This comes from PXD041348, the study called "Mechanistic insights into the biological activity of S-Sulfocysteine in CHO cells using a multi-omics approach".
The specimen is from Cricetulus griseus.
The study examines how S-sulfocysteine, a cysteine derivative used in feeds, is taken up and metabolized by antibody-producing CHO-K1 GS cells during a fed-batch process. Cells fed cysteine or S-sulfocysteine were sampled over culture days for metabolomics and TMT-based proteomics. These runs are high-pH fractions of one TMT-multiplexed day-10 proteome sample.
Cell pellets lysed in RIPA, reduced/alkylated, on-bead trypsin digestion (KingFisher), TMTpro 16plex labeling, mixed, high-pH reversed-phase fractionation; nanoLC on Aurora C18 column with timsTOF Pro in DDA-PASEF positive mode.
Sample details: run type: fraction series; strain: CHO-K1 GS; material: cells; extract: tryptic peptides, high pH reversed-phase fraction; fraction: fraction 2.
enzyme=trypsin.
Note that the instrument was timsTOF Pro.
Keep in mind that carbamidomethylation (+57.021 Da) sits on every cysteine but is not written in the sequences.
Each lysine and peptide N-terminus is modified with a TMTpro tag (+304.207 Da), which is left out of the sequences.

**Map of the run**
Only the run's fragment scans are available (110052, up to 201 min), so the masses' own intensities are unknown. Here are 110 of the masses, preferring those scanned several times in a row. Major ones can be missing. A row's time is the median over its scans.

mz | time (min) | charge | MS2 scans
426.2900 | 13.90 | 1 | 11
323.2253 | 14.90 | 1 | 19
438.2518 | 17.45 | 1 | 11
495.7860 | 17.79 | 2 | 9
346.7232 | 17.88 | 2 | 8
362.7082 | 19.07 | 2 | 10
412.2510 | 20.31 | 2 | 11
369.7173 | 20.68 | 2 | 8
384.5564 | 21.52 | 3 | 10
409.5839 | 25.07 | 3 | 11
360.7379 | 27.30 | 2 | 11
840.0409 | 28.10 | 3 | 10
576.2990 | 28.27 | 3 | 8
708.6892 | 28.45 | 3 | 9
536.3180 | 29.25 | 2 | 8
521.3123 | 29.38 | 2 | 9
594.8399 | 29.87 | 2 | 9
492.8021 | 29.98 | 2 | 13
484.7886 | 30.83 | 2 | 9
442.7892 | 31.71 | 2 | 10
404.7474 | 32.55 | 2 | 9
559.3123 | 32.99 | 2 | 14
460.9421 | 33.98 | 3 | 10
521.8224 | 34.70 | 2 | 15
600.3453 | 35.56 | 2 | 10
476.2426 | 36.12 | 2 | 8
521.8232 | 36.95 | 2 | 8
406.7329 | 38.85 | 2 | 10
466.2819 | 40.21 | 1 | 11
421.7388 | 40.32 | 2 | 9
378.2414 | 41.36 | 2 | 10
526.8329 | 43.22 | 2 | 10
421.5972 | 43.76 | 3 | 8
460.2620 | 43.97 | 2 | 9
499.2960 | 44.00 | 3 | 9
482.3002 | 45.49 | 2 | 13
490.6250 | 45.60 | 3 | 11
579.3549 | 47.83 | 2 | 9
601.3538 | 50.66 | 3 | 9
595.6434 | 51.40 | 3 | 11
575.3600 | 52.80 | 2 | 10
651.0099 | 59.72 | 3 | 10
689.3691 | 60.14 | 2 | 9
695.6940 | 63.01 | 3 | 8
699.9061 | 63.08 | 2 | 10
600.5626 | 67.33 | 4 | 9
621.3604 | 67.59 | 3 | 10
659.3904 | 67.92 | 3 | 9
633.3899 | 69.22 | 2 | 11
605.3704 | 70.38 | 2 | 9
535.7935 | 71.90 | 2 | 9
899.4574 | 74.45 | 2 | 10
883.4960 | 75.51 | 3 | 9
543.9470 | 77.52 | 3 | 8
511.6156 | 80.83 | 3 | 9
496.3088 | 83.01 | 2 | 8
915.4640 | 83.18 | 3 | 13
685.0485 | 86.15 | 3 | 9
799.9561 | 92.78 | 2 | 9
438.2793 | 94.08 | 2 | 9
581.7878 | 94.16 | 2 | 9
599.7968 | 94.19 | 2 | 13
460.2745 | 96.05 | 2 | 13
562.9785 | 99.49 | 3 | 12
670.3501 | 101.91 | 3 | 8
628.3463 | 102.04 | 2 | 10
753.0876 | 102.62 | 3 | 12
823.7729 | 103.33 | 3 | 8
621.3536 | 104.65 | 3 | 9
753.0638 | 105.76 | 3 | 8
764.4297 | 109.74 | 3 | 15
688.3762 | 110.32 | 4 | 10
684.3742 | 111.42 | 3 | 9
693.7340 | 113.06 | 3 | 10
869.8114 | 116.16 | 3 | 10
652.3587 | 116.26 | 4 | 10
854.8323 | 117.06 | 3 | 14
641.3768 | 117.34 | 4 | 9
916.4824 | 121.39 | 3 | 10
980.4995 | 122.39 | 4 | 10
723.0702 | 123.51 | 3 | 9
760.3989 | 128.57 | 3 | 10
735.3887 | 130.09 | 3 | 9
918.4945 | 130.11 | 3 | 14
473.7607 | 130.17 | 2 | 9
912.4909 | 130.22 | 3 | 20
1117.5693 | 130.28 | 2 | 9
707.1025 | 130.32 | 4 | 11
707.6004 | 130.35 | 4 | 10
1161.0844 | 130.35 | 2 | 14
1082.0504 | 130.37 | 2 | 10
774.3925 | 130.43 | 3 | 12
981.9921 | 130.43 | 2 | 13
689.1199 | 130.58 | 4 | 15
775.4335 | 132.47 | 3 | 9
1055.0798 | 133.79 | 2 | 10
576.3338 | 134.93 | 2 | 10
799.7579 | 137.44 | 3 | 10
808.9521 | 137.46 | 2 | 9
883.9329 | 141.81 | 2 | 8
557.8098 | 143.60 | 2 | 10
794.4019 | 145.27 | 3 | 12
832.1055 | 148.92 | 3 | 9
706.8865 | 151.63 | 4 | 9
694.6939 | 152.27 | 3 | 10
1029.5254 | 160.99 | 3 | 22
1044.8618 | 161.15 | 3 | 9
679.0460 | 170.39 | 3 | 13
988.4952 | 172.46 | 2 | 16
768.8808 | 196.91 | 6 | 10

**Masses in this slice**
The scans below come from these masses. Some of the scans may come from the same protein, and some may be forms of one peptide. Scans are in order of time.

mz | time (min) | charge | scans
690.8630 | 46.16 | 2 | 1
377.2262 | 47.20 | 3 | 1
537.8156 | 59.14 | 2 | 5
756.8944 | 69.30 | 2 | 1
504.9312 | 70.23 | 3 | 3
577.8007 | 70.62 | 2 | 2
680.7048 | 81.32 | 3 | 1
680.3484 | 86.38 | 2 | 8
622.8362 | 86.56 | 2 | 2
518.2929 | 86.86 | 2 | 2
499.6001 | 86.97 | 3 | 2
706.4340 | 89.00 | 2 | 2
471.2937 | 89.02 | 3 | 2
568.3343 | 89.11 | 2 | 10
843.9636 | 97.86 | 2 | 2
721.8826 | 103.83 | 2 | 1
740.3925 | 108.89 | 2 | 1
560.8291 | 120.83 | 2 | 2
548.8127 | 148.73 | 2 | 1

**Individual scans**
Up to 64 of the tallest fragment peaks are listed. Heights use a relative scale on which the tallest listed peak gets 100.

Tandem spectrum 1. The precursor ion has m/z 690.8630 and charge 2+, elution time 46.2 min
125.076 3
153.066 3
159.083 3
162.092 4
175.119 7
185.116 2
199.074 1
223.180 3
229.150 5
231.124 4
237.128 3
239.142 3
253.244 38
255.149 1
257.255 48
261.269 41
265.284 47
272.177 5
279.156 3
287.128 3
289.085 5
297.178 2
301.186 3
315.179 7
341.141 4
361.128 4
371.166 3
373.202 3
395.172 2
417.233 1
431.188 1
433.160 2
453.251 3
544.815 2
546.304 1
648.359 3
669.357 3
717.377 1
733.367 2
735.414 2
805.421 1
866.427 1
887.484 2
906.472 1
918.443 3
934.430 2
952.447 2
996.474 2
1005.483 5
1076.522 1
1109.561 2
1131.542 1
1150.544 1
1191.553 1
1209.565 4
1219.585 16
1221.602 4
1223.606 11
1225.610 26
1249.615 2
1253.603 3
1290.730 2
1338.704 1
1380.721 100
What it could be:
  ASGQSCTLPR (prob. 90%)
From: Regulator of nonsense transcripts 3B isoform X2 (Upf3b, A0A9J7GLF2)
Assignments:
| m/z | ion |
|---|---|
| 1380.721 | p |
| 175.119 | y(1) |
| 272.177 | y(2) |
| 1005.483 | y(9) |
| 648.359 | b(4) |
| 918.443 | y(8) |
| 1109.561 | b(8) |
| 996.474 | b(7) |
| 733.367 | y(6) |
| 255.149 | y(2)-17 |
| 717.377 | b(5)-18 |

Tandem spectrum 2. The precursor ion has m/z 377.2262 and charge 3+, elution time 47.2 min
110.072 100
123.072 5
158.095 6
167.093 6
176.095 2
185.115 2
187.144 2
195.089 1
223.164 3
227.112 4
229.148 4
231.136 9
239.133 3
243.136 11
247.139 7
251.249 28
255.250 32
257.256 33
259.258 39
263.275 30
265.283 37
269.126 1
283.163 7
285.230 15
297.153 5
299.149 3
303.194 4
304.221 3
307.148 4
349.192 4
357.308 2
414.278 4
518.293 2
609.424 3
What it could be: no confident match

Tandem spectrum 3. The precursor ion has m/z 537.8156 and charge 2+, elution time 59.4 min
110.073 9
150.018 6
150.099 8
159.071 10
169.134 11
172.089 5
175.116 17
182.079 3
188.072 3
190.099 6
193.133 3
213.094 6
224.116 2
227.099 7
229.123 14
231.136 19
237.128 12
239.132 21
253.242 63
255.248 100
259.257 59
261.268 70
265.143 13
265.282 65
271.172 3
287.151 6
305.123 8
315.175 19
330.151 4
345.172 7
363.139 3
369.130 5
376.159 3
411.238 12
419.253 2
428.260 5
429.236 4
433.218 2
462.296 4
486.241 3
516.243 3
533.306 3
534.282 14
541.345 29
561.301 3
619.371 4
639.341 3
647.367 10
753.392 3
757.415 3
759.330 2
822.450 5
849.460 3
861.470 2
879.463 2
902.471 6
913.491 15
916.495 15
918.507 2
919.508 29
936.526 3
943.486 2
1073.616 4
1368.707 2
What it could be:
  NDLPVGR (prob. 35%)
  none of these (prob. 65%)
From: Peroxiredoxin-1 (PRDX1, Q9JKY1) (or a close relative), if the peptide is right
Assignments:
| m/z | ion |
|---|---|
| 541.345 | y(5) |
| 175.116 | y(1) |
| 534.282 | b(2) |
| 411.238 | y(4)-17 |
| 647.367 | b(3) |
| 428.260 | y(4) |
| 619.371 | a(3) |
| 639.341 | y(6)-17 |
| 271.172 | y(5)(2+) |
| 419.253 | b(1) |

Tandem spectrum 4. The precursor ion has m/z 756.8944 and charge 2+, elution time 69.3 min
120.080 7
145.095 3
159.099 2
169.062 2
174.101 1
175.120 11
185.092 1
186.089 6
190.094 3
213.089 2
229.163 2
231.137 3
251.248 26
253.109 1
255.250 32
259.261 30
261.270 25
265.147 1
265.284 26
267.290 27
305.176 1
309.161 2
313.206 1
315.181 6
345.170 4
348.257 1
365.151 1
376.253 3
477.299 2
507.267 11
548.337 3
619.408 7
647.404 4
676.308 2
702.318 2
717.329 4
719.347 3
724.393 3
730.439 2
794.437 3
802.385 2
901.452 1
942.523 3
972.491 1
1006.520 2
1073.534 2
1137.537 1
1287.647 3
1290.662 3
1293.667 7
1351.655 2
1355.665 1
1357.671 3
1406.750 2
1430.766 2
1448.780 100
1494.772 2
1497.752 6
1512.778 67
What it could be:
  ATAVM[+15.9949]PDGQFR (prob. 90%)
From: Peroxiredoxin-1 (PRDX1, Q9JKY1)
Assignments:
| m/z | ion |
|---|---|
| 1512.778 | p |
| 507.267 | y(4) |
| 175.120 | y(1) |
| 120.080 | imm(F) |
| 619.408 | a(4) |
| 647.404 | b(4) |
| 794.437 | b(5) |
| 548.337 | b(3) |
| 942.523 | b(7)-64 |
| 719.347 | y(6) |
| 376.253 | b(1) |
| 730.439 | b(5)-64 |
| 702.318 | y(6)-17 |
| 1006.520 | b(7) |
| 477.299 | b(2) |
| 1073.534 | y(10)-64 |
| 802.385 | y(7)-64 |
| 972.491 | y(9)-64 |
| 901.452 | y(8)-64 |
| 348.257 | a(1) |
| 1137.537 | y(10) |

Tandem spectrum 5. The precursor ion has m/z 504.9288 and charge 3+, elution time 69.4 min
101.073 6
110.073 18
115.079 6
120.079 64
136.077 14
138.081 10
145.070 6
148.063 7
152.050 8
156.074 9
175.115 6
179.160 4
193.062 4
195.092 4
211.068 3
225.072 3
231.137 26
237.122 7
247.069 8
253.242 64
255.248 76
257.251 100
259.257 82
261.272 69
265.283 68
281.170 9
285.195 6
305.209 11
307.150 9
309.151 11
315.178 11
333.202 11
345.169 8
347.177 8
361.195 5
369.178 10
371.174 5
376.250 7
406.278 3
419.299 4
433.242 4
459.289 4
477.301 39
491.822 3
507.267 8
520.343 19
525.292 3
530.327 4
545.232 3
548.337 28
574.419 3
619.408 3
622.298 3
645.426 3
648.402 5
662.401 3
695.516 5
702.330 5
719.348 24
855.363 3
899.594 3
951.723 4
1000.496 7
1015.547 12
The same neutral mass as scan 4, in a different charge state and at about the same time. Recurring here: that scan's b(1), b(2), b(3), y(4) and y(6).
What it could be:
  ATAVM[+15.9949]PDGQFR (prob. 99%)
From: Peroxiredoxin-1 (PRDX1, Q9JKY1)
Assignments:
| m/z | ion |
|---|---|
| 120.079 | imm(F) |
| 477.301 | b(2) |
| 548.337 | b(3) |
| 719.348 | y(6) |
| 520.343 | a(3) |
| 507.267 | y(4) |
| 376.250 | b(1) |
| 702.330 | y(6)-17 |
| 459.289 | b(2)-18 |
| 530.327 | b(3)-18 |
| 545.232 | int PDGQF |
| 622.298 | y(5) |

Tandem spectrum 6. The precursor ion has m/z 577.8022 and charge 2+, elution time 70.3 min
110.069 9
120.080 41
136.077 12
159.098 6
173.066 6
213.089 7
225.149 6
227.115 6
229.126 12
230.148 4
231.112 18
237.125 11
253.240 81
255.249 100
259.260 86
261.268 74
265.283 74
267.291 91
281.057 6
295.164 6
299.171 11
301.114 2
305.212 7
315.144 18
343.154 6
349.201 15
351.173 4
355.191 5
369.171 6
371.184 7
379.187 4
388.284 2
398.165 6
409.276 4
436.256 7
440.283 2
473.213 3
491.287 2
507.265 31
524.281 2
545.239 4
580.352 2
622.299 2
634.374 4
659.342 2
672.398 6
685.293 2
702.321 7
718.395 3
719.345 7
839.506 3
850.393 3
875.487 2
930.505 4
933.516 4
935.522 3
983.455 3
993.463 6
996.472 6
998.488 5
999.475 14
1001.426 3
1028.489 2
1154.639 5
What it could be:
  MPDGQFR (prob. 35%)
  none of these (prob. 65%)
From: Peroxiredoxin-1 (PRDX1, Q9JKY1), if the peptide is right
Assignments:
| m/z | ion |
|---|---|
| 120.080 | imm(F) |
| 507.265 | y(4) |
| 305.212 | whole tag |
| 719.345 | y(6) |
| 436.256 | b(1) |
| 702.321 | y(6)-17 |
| 351.173 | y(6)-18(2+) |
| 622.299 | y(5) |

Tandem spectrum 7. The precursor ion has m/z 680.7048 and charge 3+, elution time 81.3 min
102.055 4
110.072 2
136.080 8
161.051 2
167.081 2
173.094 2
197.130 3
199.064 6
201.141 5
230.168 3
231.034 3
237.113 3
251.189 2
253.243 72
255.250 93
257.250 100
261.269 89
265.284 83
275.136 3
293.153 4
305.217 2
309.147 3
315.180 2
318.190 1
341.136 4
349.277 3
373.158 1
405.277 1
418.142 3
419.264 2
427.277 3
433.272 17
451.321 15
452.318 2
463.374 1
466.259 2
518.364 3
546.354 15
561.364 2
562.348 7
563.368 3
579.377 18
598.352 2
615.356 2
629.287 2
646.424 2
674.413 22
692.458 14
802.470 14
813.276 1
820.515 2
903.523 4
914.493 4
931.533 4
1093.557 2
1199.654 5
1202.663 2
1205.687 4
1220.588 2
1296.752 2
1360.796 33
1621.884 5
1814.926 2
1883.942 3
What it could be:
  QLQQECEQLQK (prob. 99%)
From: Serine/threonine-protein kinase SIK3 (A0A8C2LEI3)
Assignments:
| m/z | ion |
|---|---|
| 674.413 | b(3) |
| 579.377 | y(2) |
| 433.272 | b(1) |
| 546.354 | b(2) |
| 451.321 | y(1) |
| 802.470 | b(4) |
| 692.458 | y(3) |
| 562.348 | y(2)-17 |
| 914.493 | b(5)-17 |
| 102.055 | imm(E) |
| 518.364 | a(2) |
| 561.364 | y(2)-18 |
| 646.424 | a(3) |
| 1220.588 | b(7) |
| 820.515 | y(4) |
| 405.277 | a(1) |

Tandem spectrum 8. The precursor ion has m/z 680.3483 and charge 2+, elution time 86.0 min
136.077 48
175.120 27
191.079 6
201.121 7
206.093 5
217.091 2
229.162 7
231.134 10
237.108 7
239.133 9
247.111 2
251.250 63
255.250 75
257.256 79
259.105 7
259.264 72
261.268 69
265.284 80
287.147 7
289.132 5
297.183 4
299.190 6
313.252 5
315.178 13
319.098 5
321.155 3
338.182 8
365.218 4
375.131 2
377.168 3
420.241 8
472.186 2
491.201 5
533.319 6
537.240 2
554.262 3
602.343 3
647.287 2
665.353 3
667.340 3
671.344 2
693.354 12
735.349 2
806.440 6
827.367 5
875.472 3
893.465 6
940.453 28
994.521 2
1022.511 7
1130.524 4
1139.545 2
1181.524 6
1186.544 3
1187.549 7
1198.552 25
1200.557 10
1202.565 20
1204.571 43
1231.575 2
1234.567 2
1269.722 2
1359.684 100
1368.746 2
What it could be:
  DICLSEYR (prob. 99%)
From: Peroxiredoxin-1 (PRDX1, Q9JKY1)
Assignments:
| m/z | ion |
|---|---|
| 1359.684 | p |
| 136.077 | imm(Y) |
| 940.453 | y(7) |
| 175.120 | y(1) |
| 693.354 | b(3) |
| 338.182 | y(2) |
| 420.241 | b(1) |
| 1022.511 | b(6) |
| 806.440 | b(4) |
| 893.465 | b(5) |
| 533.319 | b(2) |
| 827.367 | y(6) |
| 321.155 | y(2)-17 |
| 554.262 | y(4) |
| 665.353 | a(3) |
| 667.340 | y(5) |
| 671.344 | p-18(2+) |
| 994.521 | a(6) |

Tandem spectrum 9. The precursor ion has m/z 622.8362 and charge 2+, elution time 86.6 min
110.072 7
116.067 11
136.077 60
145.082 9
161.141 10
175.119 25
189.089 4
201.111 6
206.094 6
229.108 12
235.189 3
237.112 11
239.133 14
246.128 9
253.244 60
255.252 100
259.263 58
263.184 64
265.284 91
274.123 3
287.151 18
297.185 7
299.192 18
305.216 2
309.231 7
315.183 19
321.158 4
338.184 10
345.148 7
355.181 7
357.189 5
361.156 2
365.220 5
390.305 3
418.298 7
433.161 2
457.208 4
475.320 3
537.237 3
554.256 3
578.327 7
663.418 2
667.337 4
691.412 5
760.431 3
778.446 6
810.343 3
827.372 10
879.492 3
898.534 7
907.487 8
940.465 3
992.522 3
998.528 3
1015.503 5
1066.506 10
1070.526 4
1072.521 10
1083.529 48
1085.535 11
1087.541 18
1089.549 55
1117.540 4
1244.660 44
Against scan 8, the neutral mass is about 115.02 Da lighter. Shared peaks include that scan's y(1), y(2), y(4), y(5) and y(6). Shifted by that mass: that scan's b(2) to 418.298 (b(1) here), b(3) to 578.327 (b(2) here), b(4) to 691.412 (b(3) here), b(5) to 778.446 (b(4) here), b(6) to 907.487 (b(5) here).
What it could be:
  ICLSEYR (prob. 85%)
  none of these (prob. 15%)
From: Peroxiredoxin-1 (PRDX1, Q9JKY1)
Assignments:
| m/z | ion |
|---|---|
| 136.077 | imm(Y) |
| 1244.660 | p |
| 175.119 | y(1) |
| 827.372 | y(6) |
| 338.184 | y(2) |
| 907.487 | b(5) |
| 578.327 | b(2) |
| 418.298 | b(1) |
| 778.446 | b(4) |
| 691.412 | b(3) |
| 667.337 | y(5) |
| 321.158 | y(2)-17 |
| 810.343 | y(6)-17 |
| 554.256 | y(4) |
| 760.431 | b(4)-18 |
| 390.305 | a(1) |
| 879.492 | a(5) |
| 305.216 | whole tag |
| 663.418 | a(3) |

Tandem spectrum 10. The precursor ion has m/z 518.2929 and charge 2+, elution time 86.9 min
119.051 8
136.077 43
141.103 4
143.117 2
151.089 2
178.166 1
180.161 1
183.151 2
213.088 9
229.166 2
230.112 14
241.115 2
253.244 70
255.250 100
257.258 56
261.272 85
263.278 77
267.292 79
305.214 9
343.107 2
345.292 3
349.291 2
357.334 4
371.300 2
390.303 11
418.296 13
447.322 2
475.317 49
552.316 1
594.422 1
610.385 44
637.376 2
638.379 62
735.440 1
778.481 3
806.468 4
What it could be:
  IGYPAPN (prob. 95%)
From: Peroxiredoxin-1 (PRDX1, Q9JKY1)
Assignments:
| m/z | ion |
|---|---|
| 638.379 | b(3) |
| 475.317 | b(2) |
| 610.385 | a(3) |
| 136.077 | imm(Y) |
| 230.112 | y(2) |
| 418.296 | b(1) |
| 390.303 | a(1) |
| 305.214 | whole tag |
| 213.088 | y(2)-17 |
| 806.468 | b(5) |
| 447.322 | a(2) |

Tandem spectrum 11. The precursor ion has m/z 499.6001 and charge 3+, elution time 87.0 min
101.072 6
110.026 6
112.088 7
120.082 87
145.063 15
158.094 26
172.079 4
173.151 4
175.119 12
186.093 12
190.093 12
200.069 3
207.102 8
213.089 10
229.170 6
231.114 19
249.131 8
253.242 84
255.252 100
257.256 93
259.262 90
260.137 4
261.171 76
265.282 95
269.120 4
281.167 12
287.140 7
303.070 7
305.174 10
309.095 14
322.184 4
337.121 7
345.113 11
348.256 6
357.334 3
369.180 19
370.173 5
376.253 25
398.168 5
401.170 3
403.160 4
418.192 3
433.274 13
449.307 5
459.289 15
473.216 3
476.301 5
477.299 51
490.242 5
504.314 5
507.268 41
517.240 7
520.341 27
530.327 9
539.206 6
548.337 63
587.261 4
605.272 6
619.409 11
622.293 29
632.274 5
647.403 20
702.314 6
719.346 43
Compared with scan 5, this peptide measures about 15.99 Da lighter. The peaks in common include that scan's b(1), b(2), b(3), y(4), y(5) and y(6).
What it could be:
  ATAVMPDGQFR (prob. 99%)
From: Peroxiredoxin-1 (PRDX1, Q9JKY1)
Assignments:
| m/z | ion |
|---|---|
| 120.082 | imm(F) |
| 548.337 | b(3) |
| 477.299 | b(2) |
| 719.346 | y(6) |
| 507.268 | y(4) |
| 622.293 | y(5) |
| 520.341 | a(3) |
| 158.094 | y(1)-17 |
| 376.253 | b(1) |
| 647.403 | b(4) |
| 459.289 | b(2)-18 |
| 175.119 | y(1) |
| 619.409 | a(4) |
| 530.327 | b(3)-18 |
| 112.088 | imm(R-17) |
| 605.272 | y(5)-17 |
| 702.314 | y(6)-17 |
| 101.072 | imm(Q) |
| 348.256 | a(1) |
| 449.307 | a(2) |
| 398.168 | int PDGQ |
| 490.242 | y(4)-17 |
| 322.184 | y(2) |

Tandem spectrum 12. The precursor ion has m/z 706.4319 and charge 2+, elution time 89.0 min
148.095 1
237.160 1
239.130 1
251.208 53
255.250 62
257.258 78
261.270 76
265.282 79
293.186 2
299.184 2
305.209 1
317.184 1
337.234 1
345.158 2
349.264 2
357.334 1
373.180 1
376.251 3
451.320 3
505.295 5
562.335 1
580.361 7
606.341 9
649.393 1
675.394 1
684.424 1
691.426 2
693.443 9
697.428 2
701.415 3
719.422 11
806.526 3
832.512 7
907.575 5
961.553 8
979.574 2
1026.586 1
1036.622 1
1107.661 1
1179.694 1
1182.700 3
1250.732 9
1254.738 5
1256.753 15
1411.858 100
What it could be:
  AETIIEK (prob. 90%)
From: Carboxypeptidase (Scpep1, G3H1D5)
Assignments:
| m/z | ion |
|---|---|
| 1411.858 | p |
| 719.422 | b(4) |
| 693.443 | y(3) |
| 606.341 | b(3) |
| 961.553 | b(6) |
| 580.361 | y(2) |
| 832.512 | b(5) |
| 505.295 | b(2) |
| 907.575 | y(5) |
| 376.251 | b(1) |
| 701.415 | b(4)-18 |
| 806.526 | y(4) |
| 451.320 | y(1) |
| 691.426 | a(4) |
| 697.428 | p-18(2+) |
| 1036.622 | y(6) |

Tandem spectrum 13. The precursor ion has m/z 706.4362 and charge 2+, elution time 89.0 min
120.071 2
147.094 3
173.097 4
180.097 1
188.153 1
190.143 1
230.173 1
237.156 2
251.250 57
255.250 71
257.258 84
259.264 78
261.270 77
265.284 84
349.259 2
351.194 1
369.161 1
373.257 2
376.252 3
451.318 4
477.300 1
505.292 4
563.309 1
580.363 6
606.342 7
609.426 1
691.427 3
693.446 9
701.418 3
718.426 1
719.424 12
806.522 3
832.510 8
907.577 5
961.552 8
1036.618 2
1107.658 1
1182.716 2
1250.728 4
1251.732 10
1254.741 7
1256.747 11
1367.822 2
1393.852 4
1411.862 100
Same precursor as scan 12 and at about the same time. Shared peaks include scan 12's b(5), b(6), y(1), y(2), y(3), y(4), y(5) and y(6).
What it could be:
  AETIIEK (prob. 90%)
From: Carboxypeptidase (Scpep1, G3H1D5)
Assignments:
| m/z | ion |
|---|---|
| 1411.862 | p |
| 719.424 | b(4) |
| 693.446 | y(3) |
| 832.510 | b(5) |
| 961.552 | b(6) |
| 606.342 | b(3) |
| 580.363 | y(2) |
| 907.577 | y(5) |
| 451.318 | y(1) |
| 505.292 | b(2) |
| 376.252 | b(1) |
| 806.522 | y(4) |
| 691.427 | a(4) |
| 701.418 | b(4)-18 |
| 1036.618 | y(6) |
| 477.300 | a(2) |

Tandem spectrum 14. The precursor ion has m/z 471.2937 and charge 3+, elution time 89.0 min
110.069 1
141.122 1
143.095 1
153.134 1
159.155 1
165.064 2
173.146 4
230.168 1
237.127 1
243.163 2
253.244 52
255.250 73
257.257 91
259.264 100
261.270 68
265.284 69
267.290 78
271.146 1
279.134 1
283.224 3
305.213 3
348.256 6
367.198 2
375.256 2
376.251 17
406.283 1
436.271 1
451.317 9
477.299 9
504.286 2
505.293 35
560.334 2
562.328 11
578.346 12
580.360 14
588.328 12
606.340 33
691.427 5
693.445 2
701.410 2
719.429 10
The same neutral mass as scan 13, at another charge and at about the same time. Shared peaks include that scan's b(1), b(2), b(3), b(4), y(1), y(2) and y(3).
What it could be:
  AETIIEK (prob. 99%)
From: Carboxypeptidase (Scpep1, G3H1D5)
Assignments:
| m/z | ion |
|---|---|
| 505.293 | b(2) |
| 606.340 | b(3) |
| 376.251 | b(1) |
| 580.360 | y(2) |
| 578.346 | a(3) |
| 588.328 | b(3)-18 |
| 719.429 | b(4) |
| 477.299 | a(2) |
| 451.317 | y(1) |
| 348.256 | a(1) |
| 691.427 | a(4) |
| 305.213 | whole tag |
| 693.445 | y(3) |
| 701.410 | b(4)-18 |

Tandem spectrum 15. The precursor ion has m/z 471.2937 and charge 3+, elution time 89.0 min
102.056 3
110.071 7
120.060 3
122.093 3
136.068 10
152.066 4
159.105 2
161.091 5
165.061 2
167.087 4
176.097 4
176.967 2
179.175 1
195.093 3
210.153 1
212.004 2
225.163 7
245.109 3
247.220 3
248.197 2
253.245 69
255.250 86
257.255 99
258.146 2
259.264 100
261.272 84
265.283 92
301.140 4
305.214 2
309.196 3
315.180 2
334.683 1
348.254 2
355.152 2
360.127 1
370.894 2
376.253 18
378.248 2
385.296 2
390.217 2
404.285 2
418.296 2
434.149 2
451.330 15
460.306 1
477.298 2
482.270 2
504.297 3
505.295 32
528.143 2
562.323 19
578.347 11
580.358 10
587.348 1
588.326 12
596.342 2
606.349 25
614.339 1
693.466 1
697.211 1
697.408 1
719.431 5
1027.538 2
Same precursor as scan 14 and at about the same time. Shared peaks include that scan's b(1), b(2), b(3), b(4) and y(2).
What it could be:
  AETIIEK (prob. 90%)
From: Carboxypeptidase (Scpep1, G3H1D5)
Assignments:
| m/z | ion |
|---|---|
| 505.295 | b(2) |
| 606.349 | b(3) |
| 376.253 | b(1) |
| 588.326 | b(3)-18 |
| 578.347 | a(3) |
| 580.358 | y(2) |
| 719.431 | b(4) |
| 102.056 | imm(E) |
| 477.298 | a(2) |
| 348.254 | a(1) |
| 305.214 | whole tag |

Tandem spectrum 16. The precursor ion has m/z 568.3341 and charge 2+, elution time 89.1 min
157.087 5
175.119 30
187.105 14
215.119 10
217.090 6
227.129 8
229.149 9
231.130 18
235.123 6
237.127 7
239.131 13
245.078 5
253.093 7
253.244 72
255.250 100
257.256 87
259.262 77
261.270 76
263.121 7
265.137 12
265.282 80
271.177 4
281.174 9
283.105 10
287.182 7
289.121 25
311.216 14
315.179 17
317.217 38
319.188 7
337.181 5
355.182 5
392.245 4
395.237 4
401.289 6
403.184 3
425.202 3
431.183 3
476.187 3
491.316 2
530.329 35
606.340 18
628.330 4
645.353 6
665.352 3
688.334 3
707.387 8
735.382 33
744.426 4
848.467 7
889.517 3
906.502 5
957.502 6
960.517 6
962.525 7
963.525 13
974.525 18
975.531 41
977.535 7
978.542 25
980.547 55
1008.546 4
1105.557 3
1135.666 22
What it could be:
  SVDEILR (prob. 90%)
From: Peroxiredoxin-1 (PRDX1, Q9JKY1)
Assignments:
| m/z | ion |
|---|---|
| 530.329 | y(4) |
| 735.382 | b(4) |
| 175.119 | y(1) |
| 1135.666 | p |
| 606.340 | b(3) |
| 707.387 | a(4) |
| 848.467 | b(5) |
| 645.353 | y(5) |
| 401.289 | y(3) |
| 628.330 | y(5)-17 |
| 271.177 | y(2)-17 |
| 744.426 | y(6) |
| 392.245 | b(1) |
| 491.316 | b(2) |

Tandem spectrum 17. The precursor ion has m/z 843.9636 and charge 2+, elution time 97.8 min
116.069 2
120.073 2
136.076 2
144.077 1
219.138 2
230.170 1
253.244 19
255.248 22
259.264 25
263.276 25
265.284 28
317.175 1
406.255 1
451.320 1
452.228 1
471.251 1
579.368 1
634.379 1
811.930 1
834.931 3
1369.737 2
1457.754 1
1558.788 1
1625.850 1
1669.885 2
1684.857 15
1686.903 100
What it could be:
  TEVMDDLQK (prob. 90%)
From: Serine/threonine-protein kinase SIK3 (A0A8C2LEI3)
Assignments:
| m/z | ion |
|---|---|
| 451.320 | y(1) |
| 579.368 | y(2) |
| 406.255 | b(1) |
| 634.379 | b(3) |

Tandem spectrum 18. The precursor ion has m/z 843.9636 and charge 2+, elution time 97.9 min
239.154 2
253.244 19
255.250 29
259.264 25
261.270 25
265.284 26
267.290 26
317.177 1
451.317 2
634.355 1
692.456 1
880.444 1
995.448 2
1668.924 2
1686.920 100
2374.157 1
What it could be:
  TEVMDDLQK (prob. 90%)
From: Serine/threonine-protein kinase SIK3 (A0A8C2LEI3)
Assignments:
| m/z | ion |
|---|---|
| 1686.920 | p |
| 995.448 | b(6) |
| 451.317 | y(1) |
| 692.456 | y(3) |
| 880.444 | b(5) |

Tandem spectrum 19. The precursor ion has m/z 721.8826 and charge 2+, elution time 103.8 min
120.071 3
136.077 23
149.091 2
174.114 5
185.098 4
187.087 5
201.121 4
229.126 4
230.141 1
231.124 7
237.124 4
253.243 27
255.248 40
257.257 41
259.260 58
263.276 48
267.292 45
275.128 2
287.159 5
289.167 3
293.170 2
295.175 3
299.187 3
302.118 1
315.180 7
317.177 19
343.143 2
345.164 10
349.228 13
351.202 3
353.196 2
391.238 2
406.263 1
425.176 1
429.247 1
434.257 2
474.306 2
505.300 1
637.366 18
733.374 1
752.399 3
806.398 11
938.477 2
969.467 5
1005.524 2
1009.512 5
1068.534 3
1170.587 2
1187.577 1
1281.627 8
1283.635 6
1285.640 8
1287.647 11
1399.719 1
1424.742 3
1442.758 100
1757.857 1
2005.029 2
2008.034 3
What it could be:
  EAWDYVTVR (prob. 90%)
From: Carboxypeptidase (Scpep1, G3H1D5)
Assignments:
| m/z | ion |
|---|---|
| 1442.758 | p |
| 136.077 | imm(Y) |
| 637.366 | y(5) |
| 806.398 | b(4) |
| 1009.512 | y(8) |
| 969.467 | b(5) |
| 1068.534 | b(6) |
| 752.399 | y(6) |
| 434.257 | b(1) |
| 938.477 | y(7) |
| 474.306 | y(4) |
| 505.300 | b(2) |
| 406.263 | a(1) |

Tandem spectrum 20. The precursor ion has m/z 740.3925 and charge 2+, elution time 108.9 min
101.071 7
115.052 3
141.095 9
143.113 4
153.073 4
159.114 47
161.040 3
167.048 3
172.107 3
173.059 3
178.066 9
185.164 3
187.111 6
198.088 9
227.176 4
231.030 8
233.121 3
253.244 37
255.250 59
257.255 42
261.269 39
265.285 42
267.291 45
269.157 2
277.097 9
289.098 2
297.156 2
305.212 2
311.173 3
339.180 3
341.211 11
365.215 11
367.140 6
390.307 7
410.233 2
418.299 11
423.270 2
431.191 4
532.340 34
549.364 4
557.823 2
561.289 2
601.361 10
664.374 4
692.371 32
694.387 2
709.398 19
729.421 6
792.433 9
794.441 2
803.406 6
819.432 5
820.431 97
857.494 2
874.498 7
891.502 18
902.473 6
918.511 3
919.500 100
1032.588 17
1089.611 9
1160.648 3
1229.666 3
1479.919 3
What it could be:
  LNCQVIGASVD (prob. 99%)
From: Peroxiredoxin-1 (PRDX1, Q9JKY1)
Assignments:
| m/z | ion |
|---|---|
| 919.500 | b(5) |
| 820.431 | b(4) |
| 532.340 | b(2) |
| 692.371 | b(3) |
| 891.502 | a(5) |
| 1032.588 | b(6) |
| 418.299 | b(1) |
| 1089.611 | b(7) |
| 792.433 | a(4) |
| 101.071 | imm(Q) |
| 390.307 | a(1) |
| 803.406 | b(4)-17 |
| 902.473 | b(5)-17 |
| 664.374 | a(3) |
| 1160.648 | b(8) |
| 1229.666 | b(9)-18 |
| 561.289 | y(6) |
| 305.212 | whole tag |

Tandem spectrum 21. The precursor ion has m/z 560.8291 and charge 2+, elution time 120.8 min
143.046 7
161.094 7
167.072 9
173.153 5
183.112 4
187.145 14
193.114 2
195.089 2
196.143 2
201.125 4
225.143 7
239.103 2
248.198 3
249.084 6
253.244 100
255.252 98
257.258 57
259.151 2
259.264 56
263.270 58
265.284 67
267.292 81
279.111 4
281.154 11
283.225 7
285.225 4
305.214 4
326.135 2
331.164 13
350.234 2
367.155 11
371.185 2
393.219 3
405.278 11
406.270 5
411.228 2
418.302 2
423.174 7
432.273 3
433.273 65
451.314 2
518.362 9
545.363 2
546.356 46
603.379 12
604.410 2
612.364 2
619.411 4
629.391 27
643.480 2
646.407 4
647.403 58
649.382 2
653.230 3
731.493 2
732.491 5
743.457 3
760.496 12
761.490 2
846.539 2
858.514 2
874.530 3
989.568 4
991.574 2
What it could be:
  QITINDL (prob. 70%)
  QITLNDL (prob. 25%)
From: Peroxiredoxin-1 (PRDX1, Q9JKY1)
Assignments for the leading candidate:
| m/z | ion |
|---|---|
| 433.273 | b(1) |
| 647.403 | b(3) |
| 546.356 | b(2) |
| 629.391 | b(3)-18 |
| 405.278 | a(1) |
| 518.362 | a(2) |
| 305.214 | whole tag |
| 619.411 | a(3) |
| 874.530 | b(5) |
| 743.457 | b(4)-17 |
| 846.539 | a(5) |

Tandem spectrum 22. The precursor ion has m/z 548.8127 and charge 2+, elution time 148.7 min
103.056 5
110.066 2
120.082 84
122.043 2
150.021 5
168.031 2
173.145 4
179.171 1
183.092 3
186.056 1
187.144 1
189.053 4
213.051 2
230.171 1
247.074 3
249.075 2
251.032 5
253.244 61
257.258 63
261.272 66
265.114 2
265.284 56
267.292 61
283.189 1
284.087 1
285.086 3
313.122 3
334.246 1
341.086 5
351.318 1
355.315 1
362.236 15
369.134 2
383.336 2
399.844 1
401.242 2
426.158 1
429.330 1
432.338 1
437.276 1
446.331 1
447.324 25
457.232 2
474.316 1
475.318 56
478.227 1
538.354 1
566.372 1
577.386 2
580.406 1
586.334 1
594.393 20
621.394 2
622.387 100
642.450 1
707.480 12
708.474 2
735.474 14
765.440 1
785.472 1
What it could be:
  GLFIIDD (prob. 85%)
  none of these (prob. 15%)
From: Peroxiredoxin-1 (PRDX1, Q9JKY1)
Assignments:
| m/z | ion |
|---|---|
| 622.387 | b(3) |
| 120.082 | imm(F) |
| 475.318 | b(2) |
| 447.324 | a(2) |
| 594.393 | a(3) |
| 362.236 | b(1) |
| 735.474 | b(4) |
| 707.480 | a(4) |
| 249.075 | y(2) |
| 457.232 | y(4)-18 |
| 334.246 | a(1) |

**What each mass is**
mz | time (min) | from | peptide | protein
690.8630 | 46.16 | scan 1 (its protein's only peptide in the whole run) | ASGQSCTLPR | Upf3b (rests on one peptide)
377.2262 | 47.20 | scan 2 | unassigned | -
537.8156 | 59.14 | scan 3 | NDLPVGR (only a guess) | PRDX1 (or a close relative), if the peptide is right
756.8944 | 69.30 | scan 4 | ATAVM[+15.9949]PDGQFR | PRDX1
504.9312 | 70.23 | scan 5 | ATAVM[+15.9949]PDGQFR | PRDX1
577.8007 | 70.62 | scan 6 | MPDGQFR (only a guess) | PRDX1, if the peptide is right
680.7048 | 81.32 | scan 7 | QLQQECEQLQK | Serine/threonine-protein kinase SIK3 (A0A8C2LEI3)
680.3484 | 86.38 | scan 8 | DICLSEYR | PRDX1
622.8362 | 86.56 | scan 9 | ICLSEYR | PRDX1
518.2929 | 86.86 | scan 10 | IGYPAPN | PRDX1
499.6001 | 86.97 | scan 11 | ATAVMPDGQFR | PRDX1
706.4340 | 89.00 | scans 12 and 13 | AETIIEK | Scpep1
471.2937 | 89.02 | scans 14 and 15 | AETIIEK | Scpep1
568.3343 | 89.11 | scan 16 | SVDEILR | PRDX1
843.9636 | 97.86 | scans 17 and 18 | TEVMDDLQK | Serine/threonine-protein kinase SIK3 (A0A8C2LEI3)
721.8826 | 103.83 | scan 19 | EAWDYVTVR | Scpep1
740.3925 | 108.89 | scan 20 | LNCQVIGASVD | PRDX1
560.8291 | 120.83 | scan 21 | QITINDL (I or L uncertain) | PRDX1
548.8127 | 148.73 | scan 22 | GLFIIDD | PRDX1

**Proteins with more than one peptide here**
- Scans 4, 5, 8, 9, 10, 11, 16, 20, 21 and 22: 8 peptides of Peroxiredoxin-1 (PRDX1, Q9JKY1). These scans cover residues 8-14, 17-35, 69-79, 129-135, 141-147 and 152-158 of its 199 residues. Scans 3 and 6 may belong here too.
- Scans 7, 17 and 18: 2 peptides of Serine/threonine-protein kinase SIK3 (A0A8C2LEI3). These scans cover residues 477-485 and 698-708 of its 1369 residues.
- Scans 12, 13, 14, 15 and 19: 2 peptides of Carboxypeptidase (Scpep1, G3H1D5). These scans cover residues 38-46 and 256-262 of its 455 residues.